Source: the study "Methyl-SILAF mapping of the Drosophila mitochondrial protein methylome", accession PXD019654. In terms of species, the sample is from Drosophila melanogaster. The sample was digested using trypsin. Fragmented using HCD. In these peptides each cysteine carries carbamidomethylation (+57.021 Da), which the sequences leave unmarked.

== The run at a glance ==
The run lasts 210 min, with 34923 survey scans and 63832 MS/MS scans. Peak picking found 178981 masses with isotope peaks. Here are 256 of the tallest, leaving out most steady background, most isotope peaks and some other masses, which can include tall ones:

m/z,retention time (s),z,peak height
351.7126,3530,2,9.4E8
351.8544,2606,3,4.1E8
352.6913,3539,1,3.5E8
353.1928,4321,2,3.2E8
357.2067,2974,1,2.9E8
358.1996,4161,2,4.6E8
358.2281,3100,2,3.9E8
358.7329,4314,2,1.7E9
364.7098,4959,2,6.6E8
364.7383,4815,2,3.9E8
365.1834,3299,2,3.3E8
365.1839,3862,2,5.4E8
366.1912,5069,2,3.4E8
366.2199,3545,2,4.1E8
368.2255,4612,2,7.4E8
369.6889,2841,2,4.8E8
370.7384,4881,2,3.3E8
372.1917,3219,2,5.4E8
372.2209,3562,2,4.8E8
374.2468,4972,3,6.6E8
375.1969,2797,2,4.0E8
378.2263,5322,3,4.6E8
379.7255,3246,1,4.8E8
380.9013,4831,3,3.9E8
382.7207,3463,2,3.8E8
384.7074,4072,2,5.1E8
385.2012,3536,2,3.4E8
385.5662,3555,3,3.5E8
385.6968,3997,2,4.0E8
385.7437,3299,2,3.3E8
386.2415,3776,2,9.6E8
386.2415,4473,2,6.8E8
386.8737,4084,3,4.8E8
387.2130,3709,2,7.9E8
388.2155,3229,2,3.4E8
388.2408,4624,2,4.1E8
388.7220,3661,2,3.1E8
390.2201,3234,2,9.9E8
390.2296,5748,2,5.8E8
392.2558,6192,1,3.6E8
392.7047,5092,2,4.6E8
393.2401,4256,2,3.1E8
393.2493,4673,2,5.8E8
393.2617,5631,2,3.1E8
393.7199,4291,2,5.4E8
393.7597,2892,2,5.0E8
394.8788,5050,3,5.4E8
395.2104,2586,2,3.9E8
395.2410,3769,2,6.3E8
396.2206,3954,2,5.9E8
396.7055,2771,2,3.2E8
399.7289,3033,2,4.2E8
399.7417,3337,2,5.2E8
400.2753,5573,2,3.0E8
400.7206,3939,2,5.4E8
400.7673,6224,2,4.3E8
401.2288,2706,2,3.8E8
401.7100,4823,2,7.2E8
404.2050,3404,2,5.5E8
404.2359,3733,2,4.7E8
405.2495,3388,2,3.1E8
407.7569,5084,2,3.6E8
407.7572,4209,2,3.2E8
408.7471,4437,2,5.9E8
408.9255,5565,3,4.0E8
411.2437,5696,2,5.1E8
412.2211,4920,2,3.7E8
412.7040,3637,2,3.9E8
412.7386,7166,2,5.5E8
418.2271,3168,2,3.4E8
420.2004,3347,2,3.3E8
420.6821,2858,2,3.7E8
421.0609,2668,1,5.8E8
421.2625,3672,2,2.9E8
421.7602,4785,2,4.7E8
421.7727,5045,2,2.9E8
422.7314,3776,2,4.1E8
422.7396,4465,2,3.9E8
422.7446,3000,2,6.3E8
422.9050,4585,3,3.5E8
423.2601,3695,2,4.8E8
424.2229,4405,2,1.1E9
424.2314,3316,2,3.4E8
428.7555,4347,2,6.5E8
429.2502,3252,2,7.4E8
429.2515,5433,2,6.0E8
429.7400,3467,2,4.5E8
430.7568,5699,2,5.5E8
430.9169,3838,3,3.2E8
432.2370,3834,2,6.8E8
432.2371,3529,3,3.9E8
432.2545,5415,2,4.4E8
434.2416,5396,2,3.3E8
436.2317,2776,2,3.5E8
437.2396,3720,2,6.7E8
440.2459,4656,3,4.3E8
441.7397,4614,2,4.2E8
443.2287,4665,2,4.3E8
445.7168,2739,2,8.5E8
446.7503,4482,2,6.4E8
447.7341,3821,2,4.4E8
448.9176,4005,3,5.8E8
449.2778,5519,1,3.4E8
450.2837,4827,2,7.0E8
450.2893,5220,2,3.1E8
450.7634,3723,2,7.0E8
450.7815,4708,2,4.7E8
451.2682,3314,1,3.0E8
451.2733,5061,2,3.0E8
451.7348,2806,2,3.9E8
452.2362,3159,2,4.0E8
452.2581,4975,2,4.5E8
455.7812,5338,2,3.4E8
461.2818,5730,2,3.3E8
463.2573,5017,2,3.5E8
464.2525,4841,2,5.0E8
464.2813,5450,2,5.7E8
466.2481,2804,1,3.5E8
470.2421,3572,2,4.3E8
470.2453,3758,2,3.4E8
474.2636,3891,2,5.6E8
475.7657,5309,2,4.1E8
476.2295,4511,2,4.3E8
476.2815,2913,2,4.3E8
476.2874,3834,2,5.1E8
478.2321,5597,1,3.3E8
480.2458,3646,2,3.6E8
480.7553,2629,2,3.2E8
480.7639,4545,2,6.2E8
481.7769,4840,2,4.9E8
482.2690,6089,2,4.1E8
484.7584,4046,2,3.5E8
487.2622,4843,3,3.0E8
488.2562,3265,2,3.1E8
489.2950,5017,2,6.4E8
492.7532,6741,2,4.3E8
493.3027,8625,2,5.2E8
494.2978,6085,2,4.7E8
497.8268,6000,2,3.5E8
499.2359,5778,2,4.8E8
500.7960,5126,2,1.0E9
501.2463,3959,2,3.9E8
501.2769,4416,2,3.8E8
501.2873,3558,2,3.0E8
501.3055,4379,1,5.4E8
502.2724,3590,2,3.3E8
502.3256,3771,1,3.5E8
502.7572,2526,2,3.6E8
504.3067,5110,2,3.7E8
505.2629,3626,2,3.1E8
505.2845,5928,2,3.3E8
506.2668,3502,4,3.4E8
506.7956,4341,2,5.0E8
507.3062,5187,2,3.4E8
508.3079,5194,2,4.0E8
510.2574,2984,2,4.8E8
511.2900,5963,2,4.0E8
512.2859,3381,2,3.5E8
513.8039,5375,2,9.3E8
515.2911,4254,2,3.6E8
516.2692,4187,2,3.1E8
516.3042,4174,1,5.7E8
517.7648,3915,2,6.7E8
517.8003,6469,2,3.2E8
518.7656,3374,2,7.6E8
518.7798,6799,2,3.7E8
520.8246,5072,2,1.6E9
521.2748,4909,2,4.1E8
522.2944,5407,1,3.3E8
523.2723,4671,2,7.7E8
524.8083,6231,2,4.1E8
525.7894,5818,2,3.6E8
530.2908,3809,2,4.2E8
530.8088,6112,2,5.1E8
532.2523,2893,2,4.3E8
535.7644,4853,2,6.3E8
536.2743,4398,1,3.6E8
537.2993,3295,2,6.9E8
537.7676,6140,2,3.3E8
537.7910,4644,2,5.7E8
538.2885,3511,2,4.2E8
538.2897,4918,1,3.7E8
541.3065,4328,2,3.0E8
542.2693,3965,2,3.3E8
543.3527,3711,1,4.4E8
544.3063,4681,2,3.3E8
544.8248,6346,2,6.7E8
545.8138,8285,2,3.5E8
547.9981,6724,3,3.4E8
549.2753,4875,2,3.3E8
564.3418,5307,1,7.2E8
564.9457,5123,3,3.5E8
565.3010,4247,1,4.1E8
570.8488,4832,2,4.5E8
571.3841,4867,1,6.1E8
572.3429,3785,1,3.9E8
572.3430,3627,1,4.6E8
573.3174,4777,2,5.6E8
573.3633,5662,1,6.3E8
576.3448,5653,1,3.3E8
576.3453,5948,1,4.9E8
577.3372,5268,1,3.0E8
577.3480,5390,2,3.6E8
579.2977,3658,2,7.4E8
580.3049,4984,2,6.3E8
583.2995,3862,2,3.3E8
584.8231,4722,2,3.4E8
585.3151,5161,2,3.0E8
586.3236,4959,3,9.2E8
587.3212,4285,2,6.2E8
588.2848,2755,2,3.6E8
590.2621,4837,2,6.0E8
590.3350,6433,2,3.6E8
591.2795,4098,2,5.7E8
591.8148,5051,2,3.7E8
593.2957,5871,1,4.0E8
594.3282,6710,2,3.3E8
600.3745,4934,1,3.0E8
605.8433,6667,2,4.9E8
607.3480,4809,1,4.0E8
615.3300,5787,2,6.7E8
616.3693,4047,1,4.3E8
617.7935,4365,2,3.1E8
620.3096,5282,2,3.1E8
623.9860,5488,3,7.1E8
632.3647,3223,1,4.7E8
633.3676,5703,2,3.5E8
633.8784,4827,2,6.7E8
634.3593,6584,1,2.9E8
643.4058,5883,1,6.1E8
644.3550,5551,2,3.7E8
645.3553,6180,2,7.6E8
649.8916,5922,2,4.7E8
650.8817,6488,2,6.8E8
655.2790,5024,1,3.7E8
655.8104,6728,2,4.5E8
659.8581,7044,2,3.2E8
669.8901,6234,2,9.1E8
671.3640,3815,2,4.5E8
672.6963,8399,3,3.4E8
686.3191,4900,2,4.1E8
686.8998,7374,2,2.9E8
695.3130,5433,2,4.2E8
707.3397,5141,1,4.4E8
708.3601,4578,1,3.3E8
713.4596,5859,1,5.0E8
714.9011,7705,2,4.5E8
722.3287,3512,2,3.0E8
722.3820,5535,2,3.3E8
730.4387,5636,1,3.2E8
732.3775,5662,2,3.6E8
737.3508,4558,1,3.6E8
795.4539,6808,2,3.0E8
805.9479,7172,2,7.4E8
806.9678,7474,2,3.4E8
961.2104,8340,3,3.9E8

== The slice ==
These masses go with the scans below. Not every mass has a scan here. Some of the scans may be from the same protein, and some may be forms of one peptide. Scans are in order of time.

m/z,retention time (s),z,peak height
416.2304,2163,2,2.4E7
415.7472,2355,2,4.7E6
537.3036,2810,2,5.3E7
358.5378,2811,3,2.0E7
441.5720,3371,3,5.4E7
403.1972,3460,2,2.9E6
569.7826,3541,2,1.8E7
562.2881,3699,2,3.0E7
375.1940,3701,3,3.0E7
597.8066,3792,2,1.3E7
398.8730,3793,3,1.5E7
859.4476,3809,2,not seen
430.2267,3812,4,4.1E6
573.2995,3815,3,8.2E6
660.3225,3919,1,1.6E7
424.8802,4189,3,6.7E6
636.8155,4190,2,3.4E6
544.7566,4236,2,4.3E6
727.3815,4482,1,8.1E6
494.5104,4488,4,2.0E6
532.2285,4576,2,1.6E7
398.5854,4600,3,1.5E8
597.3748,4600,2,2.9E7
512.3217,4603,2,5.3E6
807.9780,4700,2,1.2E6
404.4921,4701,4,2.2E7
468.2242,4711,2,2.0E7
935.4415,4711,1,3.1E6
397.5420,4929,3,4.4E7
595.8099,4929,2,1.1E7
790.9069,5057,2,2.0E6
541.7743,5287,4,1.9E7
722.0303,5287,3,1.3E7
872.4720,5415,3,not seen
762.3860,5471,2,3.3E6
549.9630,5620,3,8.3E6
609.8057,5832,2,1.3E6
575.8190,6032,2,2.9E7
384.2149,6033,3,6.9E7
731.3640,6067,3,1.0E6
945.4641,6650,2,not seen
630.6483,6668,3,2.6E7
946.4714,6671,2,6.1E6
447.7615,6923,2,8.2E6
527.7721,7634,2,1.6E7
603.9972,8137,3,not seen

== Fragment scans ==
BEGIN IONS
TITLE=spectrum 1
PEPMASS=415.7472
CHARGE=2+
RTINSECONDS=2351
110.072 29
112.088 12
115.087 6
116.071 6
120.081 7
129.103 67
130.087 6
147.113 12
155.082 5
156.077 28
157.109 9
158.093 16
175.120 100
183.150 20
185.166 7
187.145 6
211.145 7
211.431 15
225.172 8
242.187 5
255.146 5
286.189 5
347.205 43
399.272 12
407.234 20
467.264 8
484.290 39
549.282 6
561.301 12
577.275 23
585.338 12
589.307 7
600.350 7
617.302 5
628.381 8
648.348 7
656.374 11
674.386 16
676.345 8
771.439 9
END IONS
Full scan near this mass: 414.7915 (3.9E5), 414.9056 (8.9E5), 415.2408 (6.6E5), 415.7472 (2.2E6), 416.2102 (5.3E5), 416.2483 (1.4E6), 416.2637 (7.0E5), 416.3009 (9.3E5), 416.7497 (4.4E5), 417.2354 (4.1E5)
Peptide candidates:
1) RIVDTAR	firm
Annotated peaks: imm R-NH3 at 112.088, y1-H2O at 157.109, y1-NH3 at 158.093, y1 at 175.120, y3 at 347.205, prec-NH3^2 at 407.234, b4-NH3 at 467.264, b4 at 484.290, y5 at 561.301, b5 at 585.338, a6 at 628.381, b6 at 656.374, y6 at 674.386

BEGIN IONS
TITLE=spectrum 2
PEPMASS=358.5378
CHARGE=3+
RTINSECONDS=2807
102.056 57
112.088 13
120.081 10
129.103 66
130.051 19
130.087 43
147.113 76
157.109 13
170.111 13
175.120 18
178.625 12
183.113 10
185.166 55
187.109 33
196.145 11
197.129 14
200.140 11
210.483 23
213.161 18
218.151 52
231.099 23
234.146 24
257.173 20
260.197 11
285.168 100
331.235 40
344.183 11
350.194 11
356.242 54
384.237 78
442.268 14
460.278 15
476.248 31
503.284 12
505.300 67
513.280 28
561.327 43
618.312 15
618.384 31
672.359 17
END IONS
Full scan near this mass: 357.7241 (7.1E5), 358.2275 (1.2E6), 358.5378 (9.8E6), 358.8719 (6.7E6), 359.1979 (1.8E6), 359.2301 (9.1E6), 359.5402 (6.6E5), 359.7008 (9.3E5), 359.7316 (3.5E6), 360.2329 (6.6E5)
Peptide candidates:
1) RQVETELAK	firm
Annotated peaks: imm E at 102.056, imm R-NH3 at 112.088, y1-H2O at 129.103, y1-NH3 at 130.087, y1 at 147.113, y2-H2O at 200.140, y2 at 218.151, int(ET) at 231.099, a2 at 257.173, b2 at 285.168, y3 at 331.235, int(TEL) at 344.183, a3 at 356.242, b3 at 384.237, y4-H2O at 442.268, y4 at 460.278, b4 at 513.280, y5 at 561.327, y6-H2O at 672.359

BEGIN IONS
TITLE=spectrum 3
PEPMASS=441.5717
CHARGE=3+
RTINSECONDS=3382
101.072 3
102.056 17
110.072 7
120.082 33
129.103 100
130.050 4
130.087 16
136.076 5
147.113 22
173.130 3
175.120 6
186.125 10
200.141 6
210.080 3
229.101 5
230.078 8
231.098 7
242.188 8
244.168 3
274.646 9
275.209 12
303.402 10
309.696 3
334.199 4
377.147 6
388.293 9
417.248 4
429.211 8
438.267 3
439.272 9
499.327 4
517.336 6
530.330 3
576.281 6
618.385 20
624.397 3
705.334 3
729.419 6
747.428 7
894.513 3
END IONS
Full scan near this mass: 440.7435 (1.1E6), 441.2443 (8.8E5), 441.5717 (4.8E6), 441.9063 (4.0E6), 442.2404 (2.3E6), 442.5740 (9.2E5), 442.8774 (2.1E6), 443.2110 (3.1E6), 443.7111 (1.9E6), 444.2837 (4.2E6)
Peptide candidates:
1) AKNDFETEIKK	firm
Annotated peaks: imm E at 102.056, imm F at 120.082, y1-H2O at 129.103, y1-NH3 at 130.087, y1 at 147.113, b2 at 200.141, y2 at 275.209, y5^2 at 309.696, int(NDF) at 377.147, y3 at 388.293, b4 at 429.211, y4-H2O at 499.327, y4 at 517.336, b5 at 576.281, y5 at 618.385, y6-H2O at 729.419, y6 at 747.428

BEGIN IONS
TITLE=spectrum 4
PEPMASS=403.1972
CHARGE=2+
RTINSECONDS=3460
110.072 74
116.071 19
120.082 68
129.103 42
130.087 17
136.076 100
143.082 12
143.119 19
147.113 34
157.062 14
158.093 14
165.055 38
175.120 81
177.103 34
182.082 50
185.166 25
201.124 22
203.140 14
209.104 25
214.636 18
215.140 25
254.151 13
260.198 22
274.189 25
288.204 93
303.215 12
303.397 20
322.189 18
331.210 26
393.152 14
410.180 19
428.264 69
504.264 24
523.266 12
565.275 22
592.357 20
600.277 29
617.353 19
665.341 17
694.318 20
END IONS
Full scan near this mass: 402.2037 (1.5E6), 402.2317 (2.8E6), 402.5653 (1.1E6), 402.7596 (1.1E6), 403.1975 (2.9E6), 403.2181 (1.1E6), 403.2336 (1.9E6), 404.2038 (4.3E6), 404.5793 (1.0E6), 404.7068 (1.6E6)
Peptide candidates:
1) SNAHLTY	tentative
Annotated peaks: imm H at 110.072, imm Y at 136.076, y1 at 182.082, int(AHL) at 322.189, b4-NH3 at 393.152, b4 at 410.180, b5 at 523.266

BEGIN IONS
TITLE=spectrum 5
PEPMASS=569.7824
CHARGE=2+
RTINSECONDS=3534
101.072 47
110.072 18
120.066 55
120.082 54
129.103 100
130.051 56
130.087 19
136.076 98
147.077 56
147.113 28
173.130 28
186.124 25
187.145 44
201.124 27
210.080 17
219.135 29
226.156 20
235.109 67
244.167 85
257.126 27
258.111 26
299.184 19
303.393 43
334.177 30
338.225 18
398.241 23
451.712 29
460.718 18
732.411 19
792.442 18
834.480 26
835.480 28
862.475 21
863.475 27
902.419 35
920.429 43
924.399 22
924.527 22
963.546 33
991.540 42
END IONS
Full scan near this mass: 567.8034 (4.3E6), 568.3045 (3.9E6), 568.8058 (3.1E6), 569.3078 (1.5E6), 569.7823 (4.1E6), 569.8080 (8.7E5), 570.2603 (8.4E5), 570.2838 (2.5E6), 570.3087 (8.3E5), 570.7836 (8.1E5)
Peptide candidates: no peptide assigned

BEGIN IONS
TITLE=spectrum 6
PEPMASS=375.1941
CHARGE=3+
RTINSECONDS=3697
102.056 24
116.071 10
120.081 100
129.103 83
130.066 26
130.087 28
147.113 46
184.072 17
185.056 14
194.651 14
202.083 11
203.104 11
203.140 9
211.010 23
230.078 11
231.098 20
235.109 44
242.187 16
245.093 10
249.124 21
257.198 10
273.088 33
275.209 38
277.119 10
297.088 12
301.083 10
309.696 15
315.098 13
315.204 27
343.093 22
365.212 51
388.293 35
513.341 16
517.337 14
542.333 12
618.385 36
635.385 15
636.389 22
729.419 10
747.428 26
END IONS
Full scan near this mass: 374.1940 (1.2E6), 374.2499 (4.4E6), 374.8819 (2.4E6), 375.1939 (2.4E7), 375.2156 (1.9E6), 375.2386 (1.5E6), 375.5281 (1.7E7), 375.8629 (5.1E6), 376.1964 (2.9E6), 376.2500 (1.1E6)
Against scan 3, this peptide measures about 199.13 Da lighter. Shared peaks include that scan's y1, y2, y3, y4, y5, y5^2 and y6. Moved by the same mass: scan 3's b4 to 230.078 (b2 here).
Peptide candidates:
1) NDFETEIKK	firm
Annotated peaks: imm E at 102.056, imm F at 120.081, y1-H2O at 129.103, y1-NH3 at 130.087, y1 at 147.113, y3^2 at 194.651, a2 at 202.083, int(ET-CO) at 203.104, b2 at 230.078, int(ET) at 231.098, int(IK) at 242.187, int(FE-CO) at 249.124, y2-H2O at 257.198, y2 at 275.209, int(FE) at 277.119, y5^2 at 309.696, y6-H2O^2 at 365.212, y3 at 388.293, y4 at 517.337, y5 at 618.385, y6-H2O at 729.419, y6 at 747.428

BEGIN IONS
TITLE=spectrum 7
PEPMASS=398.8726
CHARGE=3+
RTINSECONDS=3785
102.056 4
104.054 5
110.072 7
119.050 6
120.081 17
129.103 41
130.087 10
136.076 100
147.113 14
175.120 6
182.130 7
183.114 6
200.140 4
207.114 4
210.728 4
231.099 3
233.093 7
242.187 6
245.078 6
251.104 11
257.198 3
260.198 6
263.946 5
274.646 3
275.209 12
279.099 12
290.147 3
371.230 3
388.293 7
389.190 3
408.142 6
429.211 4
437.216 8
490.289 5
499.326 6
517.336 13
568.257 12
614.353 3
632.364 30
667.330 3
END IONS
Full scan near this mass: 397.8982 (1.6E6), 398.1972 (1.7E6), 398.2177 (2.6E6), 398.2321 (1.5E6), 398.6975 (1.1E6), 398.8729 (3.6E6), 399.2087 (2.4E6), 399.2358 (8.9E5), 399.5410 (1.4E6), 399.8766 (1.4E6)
Against scan 3, this peptide measures about 128.10 Da lighter. Recurring here: that scan's b2, b4 and y1. Moved by the same mass: scan 3's y3 to 260.198 (y2 here), y5 to 490.289 (y4 here).
Peptide candidates:
1) AKNDFETEIK	firm
Annotated peaks: imm E at 102.056, imm F at 120.081, y1-H2O at 129.103, y1-NH3 at 130.087, y1 at 147.113, b2-H2O at 182.130, b2-NH3 at 183.114, b2 at 200.140, y2-H2O at 242.187, y2 at 260.198, y3-H2O at 371.230, b4 at 429.211, y4 at 490.289

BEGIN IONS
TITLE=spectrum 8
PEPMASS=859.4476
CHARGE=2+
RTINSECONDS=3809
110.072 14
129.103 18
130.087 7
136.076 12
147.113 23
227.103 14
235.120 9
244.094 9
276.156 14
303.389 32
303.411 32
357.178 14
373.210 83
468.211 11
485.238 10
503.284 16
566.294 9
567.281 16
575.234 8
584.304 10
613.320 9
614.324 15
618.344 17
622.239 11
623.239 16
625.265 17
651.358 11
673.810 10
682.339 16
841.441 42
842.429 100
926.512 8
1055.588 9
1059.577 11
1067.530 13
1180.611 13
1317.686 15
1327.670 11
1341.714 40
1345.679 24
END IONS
Peptide candidates:
1) KSNAHLTYSETLPEK	good
Annotated peaks: imm H at 110.072, y1-H2O at 129.103, y1-NH3 at 130.087, imm Y at 136.076, y1 at 147.113, y2 at 276.156, y3 at 373.210, b6 at 651.358, y9 at 1067.530, y10 at 1180.611, y11 at 1317.686, b12-H2O at 1327.670, b12 at 1345.679

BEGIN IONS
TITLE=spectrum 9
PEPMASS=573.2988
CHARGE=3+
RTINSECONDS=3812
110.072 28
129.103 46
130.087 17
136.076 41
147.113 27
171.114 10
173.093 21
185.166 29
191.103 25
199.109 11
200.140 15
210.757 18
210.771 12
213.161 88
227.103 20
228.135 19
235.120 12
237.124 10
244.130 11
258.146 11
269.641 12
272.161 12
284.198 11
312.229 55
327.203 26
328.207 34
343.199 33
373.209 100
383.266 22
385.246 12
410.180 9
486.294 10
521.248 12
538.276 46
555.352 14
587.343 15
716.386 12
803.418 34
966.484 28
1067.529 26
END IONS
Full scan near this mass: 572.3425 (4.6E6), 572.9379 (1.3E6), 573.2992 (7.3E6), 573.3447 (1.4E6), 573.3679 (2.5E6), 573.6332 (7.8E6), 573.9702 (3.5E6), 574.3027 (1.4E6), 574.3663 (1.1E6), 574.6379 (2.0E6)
The same neutral mass as scan 8, at another charge and at about the same time. The peaks in common include that scan's y1, y3 and y9.
Peptide candidates:
1) KSNAHLTYSETLPEK	firm
Annotated peaks: imm H at 110.072, y1-H2O at 129.103, y1-NH3 at 130.087, imm Y at 136.076, y1 at 147.113, b2-NH3 at 199.109, int(PE) at 227.103, y2-H2O at 258.146, b5^2 at 269.641, y3 at 373.209, int(SNAH) at 410.180, y4 at 486.294, b5-NH3 at 521.248, b5 at 538.276, y5 at 587.343, y6 at 716.386, y7 at 803.418, y8 at 966.484, y9 at 1067.529

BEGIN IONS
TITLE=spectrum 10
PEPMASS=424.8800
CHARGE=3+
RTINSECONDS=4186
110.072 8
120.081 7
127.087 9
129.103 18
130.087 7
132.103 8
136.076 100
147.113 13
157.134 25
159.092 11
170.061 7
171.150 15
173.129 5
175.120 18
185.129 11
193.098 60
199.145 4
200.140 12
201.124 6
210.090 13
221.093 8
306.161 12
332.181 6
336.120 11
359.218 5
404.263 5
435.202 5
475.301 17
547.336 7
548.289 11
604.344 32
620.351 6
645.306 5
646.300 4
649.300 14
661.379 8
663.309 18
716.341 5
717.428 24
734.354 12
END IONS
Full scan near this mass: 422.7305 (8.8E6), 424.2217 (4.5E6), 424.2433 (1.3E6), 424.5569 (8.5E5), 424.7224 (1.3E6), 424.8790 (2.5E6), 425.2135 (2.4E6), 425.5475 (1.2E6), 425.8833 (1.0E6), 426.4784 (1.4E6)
Peptide candidates:
1) GYDGYLEATKR	firm
Annotated peaks: imm Y at 136.076, y1 at 175.120, a2 at 193.098, b2 at 221.093, b3 at 336.120, y6^2 at 359.218, y3 at 404.263, y4 at 475.301, y5 at 604.344, y6 at 717.428

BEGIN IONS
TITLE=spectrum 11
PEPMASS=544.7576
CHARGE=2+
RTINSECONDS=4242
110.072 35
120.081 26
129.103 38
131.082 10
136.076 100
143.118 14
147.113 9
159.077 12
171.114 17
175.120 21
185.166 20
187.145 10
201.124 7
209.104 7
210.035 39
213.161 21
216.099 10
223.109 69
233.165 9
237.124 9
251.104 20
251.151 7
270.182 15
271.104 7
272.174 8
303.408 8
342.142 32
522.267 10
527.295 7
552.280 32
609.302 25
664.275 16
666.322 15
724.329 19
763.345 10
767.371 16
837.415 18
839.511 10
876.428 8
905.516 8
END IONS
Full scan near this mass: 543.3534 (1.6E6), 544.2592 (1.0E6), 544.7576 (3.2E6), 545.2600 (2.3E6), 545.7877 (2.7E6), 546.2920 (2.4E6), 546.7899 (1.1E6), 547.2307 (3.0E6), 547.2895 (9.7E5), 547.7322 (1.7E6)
Peptide candidates:
1) ASYTNPLHAD	firm
Annotated peaks: imm H at 110.072, a2 at 131.082, imm Y at 136.076, b2 at 159.077, y3 at 342.142, y5 at 552.280, y6 at 666.322, y7 at 767.371

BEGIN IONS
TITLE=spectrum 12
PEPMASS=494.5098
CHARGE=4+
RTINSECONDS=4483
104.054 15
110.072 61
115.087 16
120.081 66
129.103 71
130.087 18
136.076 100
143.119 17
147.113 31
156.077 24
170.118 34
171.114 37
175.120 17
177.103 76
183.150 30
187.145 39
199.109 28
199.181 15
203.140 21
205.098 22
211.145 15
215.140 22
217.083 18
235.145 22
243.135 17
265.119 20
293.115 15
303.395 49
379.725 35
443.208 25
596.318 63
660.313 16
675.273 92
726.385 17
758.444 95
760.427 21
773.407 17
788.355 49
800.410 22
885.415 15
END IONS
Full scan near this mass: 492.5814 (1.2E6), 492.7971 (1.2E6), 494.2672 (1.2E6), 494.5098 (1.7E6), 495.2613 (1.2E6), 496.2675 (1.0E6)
Peptide candidates:
1) SNAHLTYSETLPEKGLSK	tentative
Annotated peaks: imm H at 110.072, y1-H2O at 129.103, y1-NH3 at 130.087, imm Y at 136.076, y1 at 147.113, y7^2 at 379.725, y7 at 758.444

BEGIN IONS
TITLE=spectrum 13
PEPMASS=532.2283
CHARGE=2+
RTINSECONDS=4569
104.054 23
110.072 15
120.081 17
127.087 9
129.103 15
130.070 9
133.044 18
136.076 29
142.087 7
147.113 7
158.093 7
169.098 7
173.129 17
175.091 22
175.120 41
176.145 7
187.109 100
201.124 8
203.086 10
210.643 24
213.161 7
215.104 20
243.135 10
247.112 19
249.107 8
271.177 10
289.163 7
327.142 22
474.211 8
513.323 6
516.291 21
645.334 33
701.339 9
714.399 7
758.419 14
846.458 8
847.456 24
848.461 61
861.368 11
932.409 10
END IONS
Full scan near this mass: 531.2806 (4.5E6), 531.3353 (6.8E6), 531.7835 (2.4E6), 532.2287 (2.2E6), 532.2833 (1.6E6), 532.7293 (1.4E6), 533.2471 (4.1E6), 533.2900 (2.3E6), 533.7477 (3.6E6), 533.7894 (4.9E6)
Peptide candidates:
1) MACNLFHGN	good
Annotated peaks: imm M at 104.054, imm H at 110.072, imm F at 120.081, imm C(cam) at 133.044, a2 at 175.091, b2 at 203.086, y3 at 327.142, y4 at 474.211, y6 at 701.339, y7 at 861.368, y8 at 932.409

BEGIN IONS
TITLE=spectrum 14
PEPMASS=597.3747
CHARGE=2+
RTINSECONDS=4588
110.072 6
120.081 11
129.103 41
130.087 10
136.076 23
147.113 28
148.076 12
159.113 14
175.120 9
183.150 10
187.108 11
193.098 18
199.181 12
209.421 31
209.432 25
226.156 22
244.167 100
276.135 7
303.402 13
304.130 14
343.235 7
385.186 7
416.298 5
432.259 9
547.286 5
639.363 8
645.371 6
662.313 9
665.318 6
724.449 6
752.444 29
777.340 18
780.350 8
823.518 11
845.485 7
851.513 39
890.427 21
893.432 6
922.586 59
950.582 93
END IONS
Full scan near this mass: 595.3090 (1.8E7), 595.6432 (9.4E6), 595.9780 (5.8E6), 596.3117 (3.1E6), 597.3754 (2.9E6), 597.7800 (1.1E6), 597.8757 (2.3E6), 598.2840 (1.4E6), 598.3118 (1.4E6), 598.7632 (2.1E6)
Peptide candidates:
1) GITRPNIVVPK	firm
Annotated peaks: y1-H2O at 129.103, y1-NH3 at 130.087, y1 at 147.113, y2-H2O at 226.156, y2 at 244.167, y3 at 343.235, b6 at 639.363, a7 at 724.449, b7 at 752.444, a8 at 823.518, b8 at 851.513, y8 at 922.586, b9 at 950.582

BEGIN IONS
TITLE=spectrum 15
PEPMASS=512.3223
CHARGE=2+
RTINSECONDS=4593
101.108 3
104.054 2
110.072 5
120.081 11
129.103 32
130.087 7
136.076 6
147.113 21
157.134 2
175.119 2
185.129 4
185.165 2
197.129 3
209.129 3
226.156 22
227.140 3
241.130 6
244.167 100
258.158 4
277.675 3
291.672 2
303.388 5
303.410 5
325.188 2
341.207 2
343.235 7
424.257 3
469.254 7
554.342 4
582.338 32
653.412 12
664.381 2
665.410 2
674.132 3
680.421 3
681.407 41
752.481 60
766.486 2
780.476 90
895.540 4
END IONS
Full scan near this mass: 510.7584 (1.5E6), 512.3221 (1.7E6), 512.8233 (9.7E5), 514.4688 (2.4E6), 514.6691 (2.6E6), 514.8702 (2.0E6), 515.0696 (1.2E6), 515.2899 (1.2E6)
Compared with scan 14, the neutral mass is about 170.10 Da lighter. Shared peaks include scan 14's y1, y2 and y3. Shifted by that mass: scan 14's b6 to 469.254 (b4 here), b7 to 582.338 (b5 here), b8 to 681.407 (b6 here), b9 to 780.476 (b7 here).
Peptide candidates:
1) TRPNIVVPK	firm
Annotated peaks: imm K at 101.108, y1-H2O at 129.103, y1-NH3 at 130.087, y1 at 147.113, int(VP) at 197.129, y2-H2O at 226.156, y2-NH3 at 227.140, b2-NH3 at 241.130, y2 at 244.167, b2 at 258.158, b5^2 at 291.672, int(PNI) at 325.188, b6^2 at 341.207, y3 at 343.235, int(PNIV) at 424.257, b4 at 469.254, a5 at 554.342, b5 at 582.338, a6 at 653.412, b6-NH3 at 664.381, b6 at 681.407, a7 at 752.481, y7 at 766.486, b7 at 780.476

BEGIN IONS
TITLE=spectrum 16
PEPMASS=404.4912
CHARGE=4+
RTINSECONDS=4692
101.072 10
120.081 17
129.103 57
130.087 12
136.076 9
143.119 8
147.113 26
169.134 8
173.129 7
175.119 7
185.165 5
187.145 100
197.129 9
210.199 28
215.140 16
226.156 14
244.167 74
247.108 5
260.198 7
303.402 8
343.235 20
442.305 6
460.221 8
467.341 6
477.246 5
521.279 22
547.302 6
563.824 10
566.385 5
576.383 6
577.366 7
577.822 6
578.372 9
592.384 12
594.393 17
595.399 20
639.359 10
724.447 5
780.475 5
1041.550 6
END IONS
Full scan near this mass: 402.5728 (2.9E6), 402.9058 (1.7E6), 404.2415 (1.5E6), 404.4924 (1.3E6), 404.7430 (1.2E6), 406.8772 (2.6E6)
Peptide candidates:
1) EYKGITRPNIVVPK at M+1	good
Annotated peaks: y1-H2O at 129.103, y1-NH3 at 130.087, imm Y at 136.076, y1 at 147.113, y2-H2O at 226.156, y2 at 244.167, y3 at 343.235, y4 at 442.305, b4-H2O at 460.221, b9-H2O^2 at 521.279, b10-H2O^2 at 577.822, b9-H2O at 1041.550

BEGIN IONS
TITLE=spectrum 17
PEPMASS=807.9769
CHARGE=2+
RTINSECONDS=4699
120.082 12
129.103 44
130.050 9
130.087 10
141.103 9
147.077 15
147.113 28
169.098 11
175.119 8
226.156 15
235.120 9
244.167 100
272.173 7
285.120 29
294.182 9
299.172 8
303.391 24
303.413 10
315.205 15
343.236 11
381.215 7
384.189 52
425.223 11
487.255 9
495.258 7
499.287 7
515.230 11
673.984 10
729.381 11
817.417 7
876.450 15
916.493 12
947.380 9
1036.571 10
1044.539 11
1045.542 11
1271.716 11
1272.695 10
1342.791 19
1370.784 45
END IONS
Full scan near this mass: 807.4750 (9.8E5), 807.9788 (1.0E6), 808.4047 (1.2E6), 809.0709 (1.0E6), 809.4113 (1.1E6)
Peptide candidates:
1) EYKGITRPNIVVPK at M+1	tentative
Annotated peaks: y1-H2O at 129.103, y1-NH3 at 130.087, y1 at 147.113, y2-H2O at 226.156, y2 at 244.167, y3 at 343.236, b11 at 1271.716, a12 at 1342.791, b12 at 1370.784

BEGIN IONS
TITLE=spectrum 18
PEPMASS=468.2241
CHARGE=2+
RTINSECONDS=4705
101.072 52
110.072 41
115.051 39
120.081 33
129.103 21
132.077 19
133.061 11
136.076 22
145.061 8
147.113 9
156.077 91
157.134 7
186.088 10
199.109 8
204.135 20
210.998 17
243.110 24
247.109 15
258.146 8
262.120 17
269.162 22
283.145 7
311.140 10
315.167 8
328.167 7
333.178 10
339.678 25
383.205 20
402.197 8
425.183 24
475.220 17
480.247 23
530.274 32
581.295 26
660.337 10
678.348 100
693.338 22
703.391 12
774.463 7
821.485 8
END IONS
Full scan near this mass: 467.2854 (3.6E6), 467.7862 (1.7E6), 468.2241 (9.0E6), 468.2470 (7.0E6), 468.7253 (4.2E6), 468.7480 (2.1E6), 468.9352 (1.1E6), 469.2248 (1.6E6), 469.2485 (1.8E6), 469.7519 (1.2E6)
Peptide candidates:
1) GGQYFNIH	firm
Annotated peaks: imm Q at 101.072, imm H at 110.072, b2 at 115.051, imm F at 120.081, imm Y at 136.076, y1 at 156.077, b3 at 243.110, y2 at 269.162, y3 at 383.205, int(YFN) at 425.183, y4 at 530.274, y5 at 693.338

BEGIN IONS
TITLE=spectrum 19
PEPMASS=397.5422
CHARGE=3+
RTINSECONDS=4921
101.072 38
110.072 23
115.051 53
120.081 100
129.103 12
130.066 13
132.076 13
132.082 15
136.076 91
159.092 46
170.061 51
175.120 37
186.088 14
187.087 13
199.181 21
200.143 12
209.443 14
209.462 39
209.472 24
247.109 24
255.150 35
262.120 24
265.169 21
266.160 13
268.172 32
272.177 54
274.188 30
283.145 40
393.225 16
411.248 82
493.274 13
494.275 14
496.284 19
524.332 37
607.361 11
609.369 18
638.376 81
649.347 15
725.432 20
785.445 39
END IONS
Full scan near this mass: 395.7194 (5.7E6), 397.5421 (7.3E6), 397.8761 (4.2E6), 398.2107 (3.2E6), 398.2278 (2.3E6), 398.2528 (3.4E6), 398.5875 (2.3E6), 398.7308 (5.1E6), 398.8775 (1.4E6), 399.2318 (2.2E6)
Compared with scan 18, the neutral mass is about 255.17 Da heavier. Recurring here: scan 18's b2. Moved by the same mass: that scan's y1 to 411.248 (y3 here), y2 to 524.332 (y4 here), y3 to 638.376 (y5 here), y4 to 785.445 (y6 here).
Peptide candidates:
1) GGQYFNIHVR	firm
Annotated peaks: imm Q at 101.072, imm H at 110.072, b2 at 115.051, imm F at 120.081, imm Y at 136.076, y1 at 175.120, int(GQ) at 186.088, int(FN) at 262.120, y2 at 274.188, y6^2 at 393.225, y3 at 411.248, y4 at 524.332, y5 at 638.376, y6 at 785.445

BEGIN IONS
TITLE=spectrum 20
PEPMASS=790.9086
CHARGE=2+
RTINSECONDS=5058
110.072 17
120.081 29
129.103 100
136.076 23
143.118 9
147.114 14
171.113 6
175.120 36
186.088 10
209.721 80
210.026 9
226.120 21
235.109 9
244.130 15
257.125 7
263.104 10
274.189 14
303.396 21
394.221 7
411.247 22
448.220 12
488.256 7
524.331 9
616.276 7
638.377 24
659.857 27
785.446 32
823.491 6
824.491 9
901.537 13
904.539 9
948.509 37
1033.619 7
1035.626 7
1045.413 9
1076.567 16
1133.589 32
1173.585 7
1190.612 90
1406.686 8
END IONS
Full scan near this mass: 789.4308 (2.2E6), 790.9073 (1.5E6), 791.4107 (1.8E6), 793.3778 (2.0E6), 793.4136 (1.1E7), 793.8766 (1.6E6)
Against scan 19, the neutral mass is about 390.20 Da heavier. Recurring here: scan 19's y1, y2, y3, y4, y5 and y6.
Peptide candidates:
1) FDKGGQYFNIHVR	firm
Annotated peaks: imm H at 110.072, imm F at 120.081, imm Y at 136.076, y1 at 175.120, int(GQ) at 186.088, a2 at 235.109, int(DK) at 244.130, b2 at 263.104, y2 at 274.189, y3-NH3 at 394.221, y3 at 411.247, b4 at 448.220, y4 at 524.331, b6-NH3 at 616.276, y5 at 638.377, y11^2 at 659.857, y6 at 785.446, y7 at 948.509, y8 at 1076.567, y9 at 1133.589, y10-NH3 at 1173.585, y10 at 1190.612, b12 at 1406.686

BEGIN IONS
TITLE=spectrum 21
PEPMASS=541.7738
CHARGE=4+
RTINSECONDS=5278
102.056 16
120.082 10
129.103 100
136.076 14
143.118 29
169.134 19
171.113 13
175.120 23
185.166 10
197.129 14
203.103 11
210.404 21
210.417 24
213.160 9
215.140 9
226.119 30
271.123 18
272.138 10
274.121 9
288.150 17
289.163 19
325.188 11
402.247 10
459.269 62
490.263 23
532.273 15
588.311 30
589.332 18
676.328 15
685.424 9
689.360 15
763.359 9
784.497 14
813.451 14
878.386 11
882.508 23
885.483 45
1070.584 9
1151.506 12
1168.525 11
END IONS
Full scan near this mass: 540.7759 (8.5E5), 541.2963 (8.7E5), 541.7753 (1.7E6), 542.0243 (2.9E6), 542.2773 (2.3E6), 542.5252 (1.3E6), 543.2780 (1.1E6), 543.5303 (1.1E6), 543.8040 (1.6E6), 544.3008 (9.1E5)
Peptide candidates:
1) MRPFSGSDCLKPVTEGINR	firm
Annotated peaks: imm E at 102.056, imm F at 120.082, int(GI-CO) at 143.118, int(PV-CO) at 169.134, int(GI) at 171.113, y1 at 175.120, int(PV) at 197.129, b2-NH3 at 271.123, y2-NH3 at 272.138, int(CL) at 274.121, b2 at 288.150, y2 at 289.163, y3 at 402.247, y4 at 459.269, b4 at 532.273, y5 at 588.311, b6 at 676.328, y6 at 689.360, b7 at 763.359, b8 at 878.386, y8 at 885.483, b10 at 1151.506

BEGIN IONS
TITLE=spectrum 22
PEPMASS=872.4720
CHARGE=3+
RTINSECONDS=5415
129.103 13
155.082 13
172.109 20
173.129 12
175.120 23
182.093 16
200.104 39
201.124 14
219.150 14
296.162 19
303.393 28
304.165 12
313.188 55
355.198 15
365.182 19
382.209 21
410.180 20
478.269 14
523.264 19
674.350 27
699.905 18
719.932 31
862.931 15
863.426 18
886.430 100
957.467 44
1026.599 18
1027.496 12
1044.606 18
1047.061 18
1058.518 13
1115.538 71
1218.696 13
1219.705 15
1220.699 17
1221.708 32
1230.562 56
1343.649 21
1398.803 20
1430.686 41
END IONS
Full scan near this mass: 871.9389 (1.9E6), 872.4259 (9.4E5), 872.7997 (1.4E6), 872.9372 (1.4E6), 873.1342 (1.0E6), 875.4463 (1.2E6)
Peptide candidates:
1) SNAHLTYSETLPEKGLSKEEILR	tentative
Annotated peaks: y1 at 175.120, b4 at 410.180, b5 at 523.264, y12^2 at 699.905, b16-NH3^2 at 862.931, b16-NH3^2+i at 863.426, y9-H2O at 1026.599, y9 at 1044.606, y18^2 at 1047.061, y12 at 1398.803
Looks chimeric with: QAISLDGTAPDQELER, charge 2, m/z 871.94; its peaks: b2 at 200.104, y2 at 304.165, b3 at 313.188, y5 at 674.350, y7 at 886.430, y8 at 957.467, y9 at 1058.518, y10 at 1115.538, y11 at 1230.562, y12 at 1343.649, y13 at 1430.686

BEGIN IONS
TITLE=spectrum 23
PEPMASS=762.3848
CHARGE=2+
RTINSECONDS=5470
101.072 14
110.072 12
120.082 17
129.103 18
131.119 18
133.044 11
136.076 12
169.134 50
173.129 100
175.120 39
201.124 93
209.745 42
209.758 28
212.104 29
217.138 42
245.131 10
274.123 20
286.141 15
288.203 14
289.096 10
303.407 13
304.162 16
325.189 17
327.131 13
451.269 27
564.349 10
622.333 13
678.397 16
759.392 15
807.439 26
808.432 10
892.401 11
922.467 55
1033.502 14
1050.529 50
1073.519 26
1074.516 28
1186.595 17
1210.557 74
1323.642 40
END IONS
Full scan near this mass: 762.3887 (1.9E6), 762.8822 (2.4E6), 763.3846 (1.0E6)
Peptide candidates:
1) TVICQDENLYIR	firm
Annotated peaks: imm Q at 101.072, imm C(cam) at 133.044, imm Y at 136.076, a2 at 173.129, y1 at 175.120, b2 at 201.124, int(IC) at 274.123, y2 at 288.203, int(CQ) at 289.096, y3 at 451.269, y4 at 564.349, y5 at 678.397, y6 at 807.439, y7 at 922.467, y8-NH3 at 1033.502, y8 at 1050.529, y9 at 1210.557, y10 at 1323.642

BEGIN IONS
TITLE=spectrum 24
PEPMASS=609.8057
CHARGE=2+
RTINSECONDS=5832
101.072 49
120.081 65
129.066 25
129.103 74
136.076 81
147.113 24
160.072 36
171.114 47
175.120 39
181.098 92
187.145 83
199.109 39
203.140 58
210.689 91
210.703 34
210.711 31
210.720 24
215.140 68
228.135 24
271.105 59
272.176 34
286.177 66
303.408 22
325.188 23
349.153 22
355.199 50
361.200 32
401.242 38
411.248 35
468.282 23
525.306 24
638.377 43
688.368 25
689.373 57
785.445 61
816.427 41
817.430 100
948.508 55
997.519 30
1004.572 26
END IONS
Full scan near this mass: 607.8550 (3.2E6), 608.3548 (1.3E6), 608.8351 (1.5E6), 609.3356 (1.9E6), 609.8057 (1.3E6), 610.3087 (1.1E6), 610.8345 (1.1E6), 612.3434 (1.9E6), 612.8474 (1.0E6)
Against scan 19, the neutral mass is about 27.99 Da heavier. The peaks in common include that scan's y1, y3, y5 and y6.
Peptide candidates:
1) [Formyl]-GGQYFNIHVR	fair
Annotated peaks: imm Q at 101.072, imm F at 120.081, imm Y at 136.076, y1 at 175.120, b3 at 271.105, int(GQY) at 349.153, y3 at 411.248, y5 at 638.377, y6 at 785.445, y7 at 948.508

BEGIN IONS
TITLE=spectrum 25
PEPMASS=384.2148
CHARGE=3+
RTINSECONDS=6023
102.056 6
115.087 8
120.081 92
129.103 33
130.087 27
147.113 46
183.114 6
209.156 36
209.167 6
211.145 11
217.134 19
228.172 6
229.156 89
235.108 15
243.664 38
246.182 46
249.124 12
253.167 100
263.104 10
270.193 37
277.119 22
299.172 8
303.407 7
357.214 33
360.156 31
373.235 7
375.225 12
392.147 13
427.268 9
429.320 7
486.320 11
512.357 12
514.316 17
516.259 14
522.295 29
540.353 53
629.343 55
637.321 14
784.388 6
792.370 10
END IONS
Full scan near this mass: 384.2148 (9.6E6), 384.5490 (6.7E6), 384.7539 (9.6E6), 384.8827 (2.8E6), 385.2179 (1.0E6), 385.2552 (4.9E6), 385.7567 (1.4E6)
Peptide candidates:
1) LRPFDFEVK	firm
Annotated peaks: imm E at 102.056, imm F at 120.081, y1-H2O at 129.103, y1-NH3 at 130.087, y1 at 147.113, y2-H2O at 228.172, y2-NH3 at 229.156, int(FD-CO) at 235.108, y2 at 246.182, int(FE-CO) at 249.124, b2-NH3 at 253.167, int(FD) at 263.104, b2 at 270.193, int(FE) at 277.119, y3-H2O at 357.214, int(PFD) at 360.156, y3 at 375.225, int(DFE) at 392.147, a4 at 486.320, b4 at 514.316, int(RPFD) at 516.259, y4 at 522.295, b5 at 629.343, y5 at 637.321, y6 at 784.388

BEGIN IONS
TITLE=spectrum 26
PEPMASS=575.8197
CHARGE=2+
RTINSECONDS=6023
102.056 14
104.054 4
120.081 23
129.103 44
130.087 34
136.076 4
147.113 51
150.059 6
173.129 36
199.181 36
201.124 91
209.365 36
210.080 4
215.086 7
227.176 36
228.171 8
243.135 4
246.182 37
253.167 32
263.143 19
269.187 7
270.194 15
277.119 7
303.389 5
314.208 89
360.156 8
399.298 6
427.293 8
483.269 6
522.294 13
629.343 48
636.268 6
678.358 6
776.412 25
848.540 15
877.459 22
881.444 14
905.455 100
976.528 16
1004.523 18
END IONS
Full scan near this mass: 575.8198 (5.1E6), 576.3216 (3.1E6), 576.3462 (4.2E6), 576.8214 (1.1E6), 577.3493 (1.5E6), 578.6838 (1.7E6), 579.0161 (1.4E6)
The same neutral mass as scan 25, at another charge and at about the same time. The peaks in common include that scan's b2, b5, y1, y2 and y4.
Peptide candidates:
1) LRPFDFEVK	firm
Annotated peaks: imm E at 102.056, imm F at 120.081, y1-H2O at 129.103, y1-NH3 at 130.087, y1 at 147.113, y2-H2O at 228.171, y2 at 246.182, b2-NH3 at 253.167, b2 at 270.194, int(FE) at 277.119, int(PFD) at 360.156, y4 at 522.294, b5 at 629.343, int(PFDFE) at 636.268, b6 at 776.412, a7 at 877.459, y7 at 881.444, b7 at 905.455, a8 at 976.528, b8 at 1004.523

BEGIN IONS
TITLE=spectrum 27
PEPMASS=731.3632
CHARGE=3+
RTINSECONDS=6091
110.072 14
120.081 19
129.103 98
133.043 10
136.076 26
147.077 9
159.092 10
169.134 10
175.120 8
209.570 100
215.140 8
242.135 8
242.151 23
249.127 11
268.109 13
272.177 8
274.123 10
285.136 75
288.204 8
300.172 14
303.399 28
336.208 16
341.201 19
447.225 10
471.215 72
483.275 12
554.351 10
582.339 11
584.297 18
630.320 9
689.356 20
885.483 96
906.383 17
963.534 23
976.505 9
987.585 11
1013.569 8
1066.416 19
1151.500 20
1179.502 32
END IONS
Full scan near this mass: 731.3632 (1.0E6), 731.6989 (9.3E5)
Peptide candidates:
1) [Formyl]-MRPFSGSDCLKPVTEGINR	speculative
2) MRPFS[Formyl]GSDCLKPVTEGINR	speculative
3) MRPFSGS[Formyl]DCLKPVTEGINR	speculative
The peaks do not settle the modification site.
Annotated peaks under the best match: imm F at 120.081, imm C(cam) at 133.043, y1 at 175.120, y6 at 689.356, y8 at 885.483, b8 at 906.383, y9 at 1013.569, b9 at 1066.416, a10 at 1151.500, b10 at 1179.502

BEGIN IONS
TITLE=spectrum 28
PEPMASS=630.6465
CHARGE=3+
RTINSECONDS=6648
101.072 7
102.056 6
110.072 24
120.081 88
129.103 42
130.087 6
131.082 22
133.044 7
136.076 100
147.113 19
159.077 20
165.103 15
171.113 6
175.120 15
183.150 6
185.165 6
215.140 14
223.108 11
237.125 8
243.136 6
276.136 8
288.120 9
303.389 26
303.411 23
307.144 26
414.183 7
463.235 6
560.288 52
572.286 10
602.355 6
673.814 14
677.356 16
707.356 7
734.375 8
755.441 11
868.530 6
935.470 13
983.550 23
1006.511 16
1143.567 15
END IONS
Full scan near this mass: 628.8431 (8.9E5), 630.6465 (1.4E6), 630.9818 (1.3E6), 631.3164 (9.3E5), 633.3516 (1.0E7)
Peptide candidates:
1) ASYTNPLHADLFPGVCK	firm
Annotated peaks: imm H at 110.072, imm F at 120.081, y1-H2O at 129.103, y1-NH3 at 130.087, a2 at 131.082, imm C(cam) at 133.044, imm Y at 136.076, y1 at 147.113, b2 at 159.077, y2 at 307.144, int(PGVC) at 414.183, y4 at 463.235, y5 at 560.288, y10^2 at 572.286, y12^2 at 677.356, y6 at 707.356, y13^2 at 734.375, y8 at 935.470, y9 at 1006.511, y10 at 1143.567

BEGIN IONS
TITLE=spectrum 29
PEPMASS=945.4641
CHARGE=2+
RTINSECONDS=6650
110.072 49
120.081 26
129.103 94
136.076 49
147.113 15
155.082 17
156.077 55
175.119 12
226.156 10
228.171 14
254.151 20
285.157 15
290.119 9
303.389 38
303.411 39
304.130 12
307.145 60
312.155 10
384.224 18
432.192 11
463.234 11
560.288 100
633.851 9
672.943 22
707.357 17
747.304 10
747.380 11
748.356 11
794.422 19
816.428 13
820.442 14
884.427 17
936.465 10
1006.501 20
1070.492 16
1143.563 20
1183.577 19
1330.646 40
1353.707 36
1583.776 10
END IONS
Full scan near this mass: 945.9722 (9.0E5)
Same neutral mass as scan 28, in a different charge state and at about the same time. Shared peaks include that scan's y1, y2, y4, y5, y6, y9 and y10.
Peptide candidates:
1) ASYTNPLHADLFPGVCK	firm
Annotated peaks: imm H at 110.072, imm F at 120.081, y1-H2O at 129.103, imm Y at 136.076, y1 at 147.113, int(PG) at 155.082, int(PGV) at 254.151, y2-NH3 at 290.119, b3-H2O at 304.130, y2 at 307.145, y4 at 463.234, y5 at 560.288, y6 at 707.357, y7 at 820.442, b8 at 884.427, prec-H2O^2 at 936.465, y9 at 1006.501, b10 at 1070.492, y10 at 1143.563, b11 at 1183.577, b12 at 1330.646, y12 at 1353.707, b15 at 1583.776

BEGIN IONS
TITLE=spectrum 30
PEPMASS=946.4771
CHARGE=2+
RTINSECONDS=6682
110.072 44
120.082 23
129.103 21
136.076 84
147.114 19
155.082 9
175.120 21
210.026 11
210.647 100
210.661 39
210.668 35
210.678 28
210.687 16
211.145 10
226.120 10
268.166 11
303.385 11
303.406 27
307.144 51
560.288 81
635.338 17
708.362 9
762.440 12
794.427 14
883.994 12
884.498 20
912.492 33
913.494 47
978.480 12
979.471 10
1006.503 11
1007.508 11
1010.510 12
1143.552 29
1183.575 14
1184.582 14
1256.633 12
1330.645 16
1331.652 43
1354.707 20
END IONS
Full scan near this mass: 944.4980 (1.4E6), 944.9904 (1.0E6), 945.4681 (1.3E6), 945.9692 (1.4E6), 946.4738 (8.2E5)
Peptide candidates:
1) ASYTNPLHADLFPGVCK at M+2	good
Annotated peaks: imm H at 110.072, imm F at 120.082, y1-H2O at 129.103, imm Y at 136.076, y1 at 147.114, y2 at 307.144, y5 at 560.288, y9 at 1006.503, y9+i at 1007.508, y10 at 1143.552, b11 at 1183.575, b11+i at 1184.582, y11 at 1256.633, b12 at 1330.645, b12+i at 1331.652

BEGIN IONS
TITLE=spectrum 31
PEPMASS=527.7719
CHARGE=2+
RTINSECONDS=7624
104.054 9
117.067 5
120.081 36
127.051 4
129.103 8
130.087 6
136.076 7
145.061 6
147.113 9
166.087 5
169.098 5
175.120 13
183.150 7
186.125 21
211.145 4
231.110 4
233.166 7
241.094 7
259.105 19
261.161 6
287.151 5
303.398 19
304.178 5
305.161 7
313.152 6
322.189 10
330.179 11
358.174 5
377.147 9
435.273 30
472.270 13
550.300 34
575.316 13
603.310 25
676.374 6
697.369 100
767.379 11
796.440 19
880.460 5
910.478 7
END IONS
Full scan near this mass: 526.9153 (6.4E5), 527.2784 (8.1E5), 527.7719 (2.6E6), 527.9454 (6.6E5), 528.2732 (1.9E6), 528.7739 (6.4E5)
Peptide candidates:
1) GSNVFDIFR	firm
Annotated peaks: a2 at 117.067, imm F at 120.081, b2-H2O at 127.051, b2 at 145.061, y1 at 175.120, a3 at 231.110, int(IF-CO) at 233.166, b3-H2O at 241.094, b3 at 259.105, int(IF) at 261.161, y2-H2O at 304.178, y2-NH3 at 305.161, y2 at 322.189, a4 at 330.179, b4 at 358.174, y3 at 435.273, y4 at 550.300, y5 at 697.369, y6 at 796.440, y7 at 910.478

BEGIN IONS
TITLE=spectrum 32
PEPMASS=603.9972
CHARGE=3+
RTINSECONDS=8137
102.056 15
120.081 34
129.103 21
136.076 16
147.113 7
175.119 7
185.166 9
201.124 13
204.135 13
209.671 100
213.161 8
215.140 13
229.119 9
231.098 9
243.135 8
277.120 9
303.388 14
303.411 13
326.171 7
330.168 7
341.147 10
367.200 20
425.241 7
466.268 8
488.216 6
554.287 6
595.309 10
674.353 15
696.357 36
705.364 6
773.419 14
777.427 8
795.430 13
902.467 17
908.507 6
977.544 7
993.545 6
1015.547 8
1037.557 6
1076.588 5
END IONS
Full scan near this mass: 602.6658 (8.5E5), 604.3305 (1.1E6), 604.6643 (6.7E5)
Peptide candidates:
1) GYKPDLVELVTEVYGK	firm
Annotated peaks: imm E at 102.056, y1-H2O at 129.103, imm Y at 136.076, y1 at 147.113, y2 at 204.135, int(PDL) at 326.171, int(VTE) at 330.168, y3 at 367.200, int(PDLV) at 425.241, y4 at 466.268, int(PDLVE) at 554.287, y5 at 595.309, b6 at 674.353, y6 at 696.357, b7 at 773.419, y7-H2O at 777.427, y7 at 795.430, b8 at 902.467, y8 at 908.507, b9 at 1015.547, y9 at 1037.557

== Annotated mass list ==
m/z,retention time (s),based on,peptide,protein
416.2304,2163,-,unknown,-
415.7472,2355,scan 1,RIVDTAR,Sply
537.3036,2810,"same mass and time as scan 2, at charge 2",RQVETELAK,Sply
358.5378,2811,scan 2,RQVETELAK,Sply
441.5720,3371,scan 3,AKNDFETEIKK,Sply
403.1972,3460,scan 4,SNAHLTY (uncertain),"Sply, if the peptide is right"
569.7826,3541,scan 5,unknown,-
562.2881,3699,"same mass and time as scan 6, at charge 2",NDFETEIKK,Sply
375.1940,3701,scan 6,NDFETEIKK,Sply
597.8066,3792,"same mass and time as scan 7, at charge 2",AKNDFETEIK,Sply
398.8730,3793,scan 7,AKNDFETEIK,Sply
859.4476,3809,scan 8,KSNAHLTYSETLPEK,Sply
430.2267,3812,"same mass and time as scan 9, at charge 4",KSNAHLTYSETLPEK,Sply
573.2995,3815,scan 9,KSNAHLTYSETLPEK,Sply
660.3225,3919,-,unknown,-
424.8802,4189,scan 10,GYDGYLEATKR,Sply
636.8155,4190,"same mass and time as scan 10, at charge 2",GYDGYLEATKR,Sply
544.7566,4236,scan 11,ASYTNPLHAD,Sply
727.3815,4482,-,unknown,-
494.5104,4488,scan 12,SNAHLTYSETLPEKGLSK (uncertain),"Sply, if the peptide is right"
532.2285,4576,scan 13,MACNLFHGN,Sply
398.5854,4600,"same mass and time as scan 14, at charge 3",GITRPNIVVPK,Sply
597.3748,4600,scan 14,GITRPNIVVPK,Sply
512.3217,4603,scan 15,TRPNIVVPK,Sply
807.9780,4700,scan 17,EYKGITRPNIVVPK at M+1 (uncertain),"Sply, if the peptide is right"
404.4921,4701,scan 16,EYKGITRPNIVVPK at M+1,Sply
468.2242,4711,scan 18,GGQYFNIH,Sply
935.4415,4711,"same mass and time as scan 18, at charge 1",GGQYFNIH,Sply
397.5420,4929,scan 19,GGQYFNIHVR,Sply
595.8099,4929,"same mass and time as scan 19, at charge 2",GGQYFNIHVR,Sply
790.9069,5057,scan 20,FDKGGQYFNIHVR,Sply
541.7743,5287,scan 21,MRPFSGSDCLKPVTEGINR,Sply
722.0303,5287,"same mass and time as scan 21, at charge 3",MRPFSGSDCLKPVTEGINR,Sply
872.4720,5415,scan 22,SNAHLTYSETLPEKGLSKEEILR (uncertain),"Sply, if the peptide is right"
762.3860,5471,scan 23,TVICQDENLYIR,Sply
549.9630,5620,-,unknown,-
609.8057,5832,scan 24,[Formyl]-GGQYFNIHVR (uncertain),"Sply, if the peptide is right"
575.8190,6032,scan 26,LRPFDFEVK,Sply
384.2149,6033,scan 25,LRPFDFEVK,Sply
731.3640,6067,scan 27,[Formyl]-MRPFSGSDCLKPVTEGINR (only a guess),"Sply, if the peptide is right"
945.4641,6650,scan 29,ASYTNPLHADLFPGVCK,Sply
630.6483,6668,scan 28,ASYTNPLHADLFPGVCK,Sply
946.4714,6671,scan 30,ASYTNPLHADLFPGVCK at M+2,Sply
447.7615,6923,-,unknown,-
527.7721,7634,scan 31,GSNVFDIFR,Sply
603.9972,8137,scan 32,GYKPDLVELVTEVYGK,Sply

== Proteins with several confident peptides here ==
- Scans 1, 2, 3, 6, 7, 8, 9, 10, 11, 13, 14, 15, 16, 18, 19, 20, 21, 23, 25, 26, 28, 29, 30, 31 and 32: 21 peptides of Sphingosine-1-phosphate lyase (Sply, Q9V7Y2). These scans cover residues 1-19, 45-56, 73-106, 139-171, 179-187, 215-228, 234-246, 323-331, 401-417 and 443-451 of its 545 residues. Scans 4, 12, 17, 22, 24 and 27 may belong here too.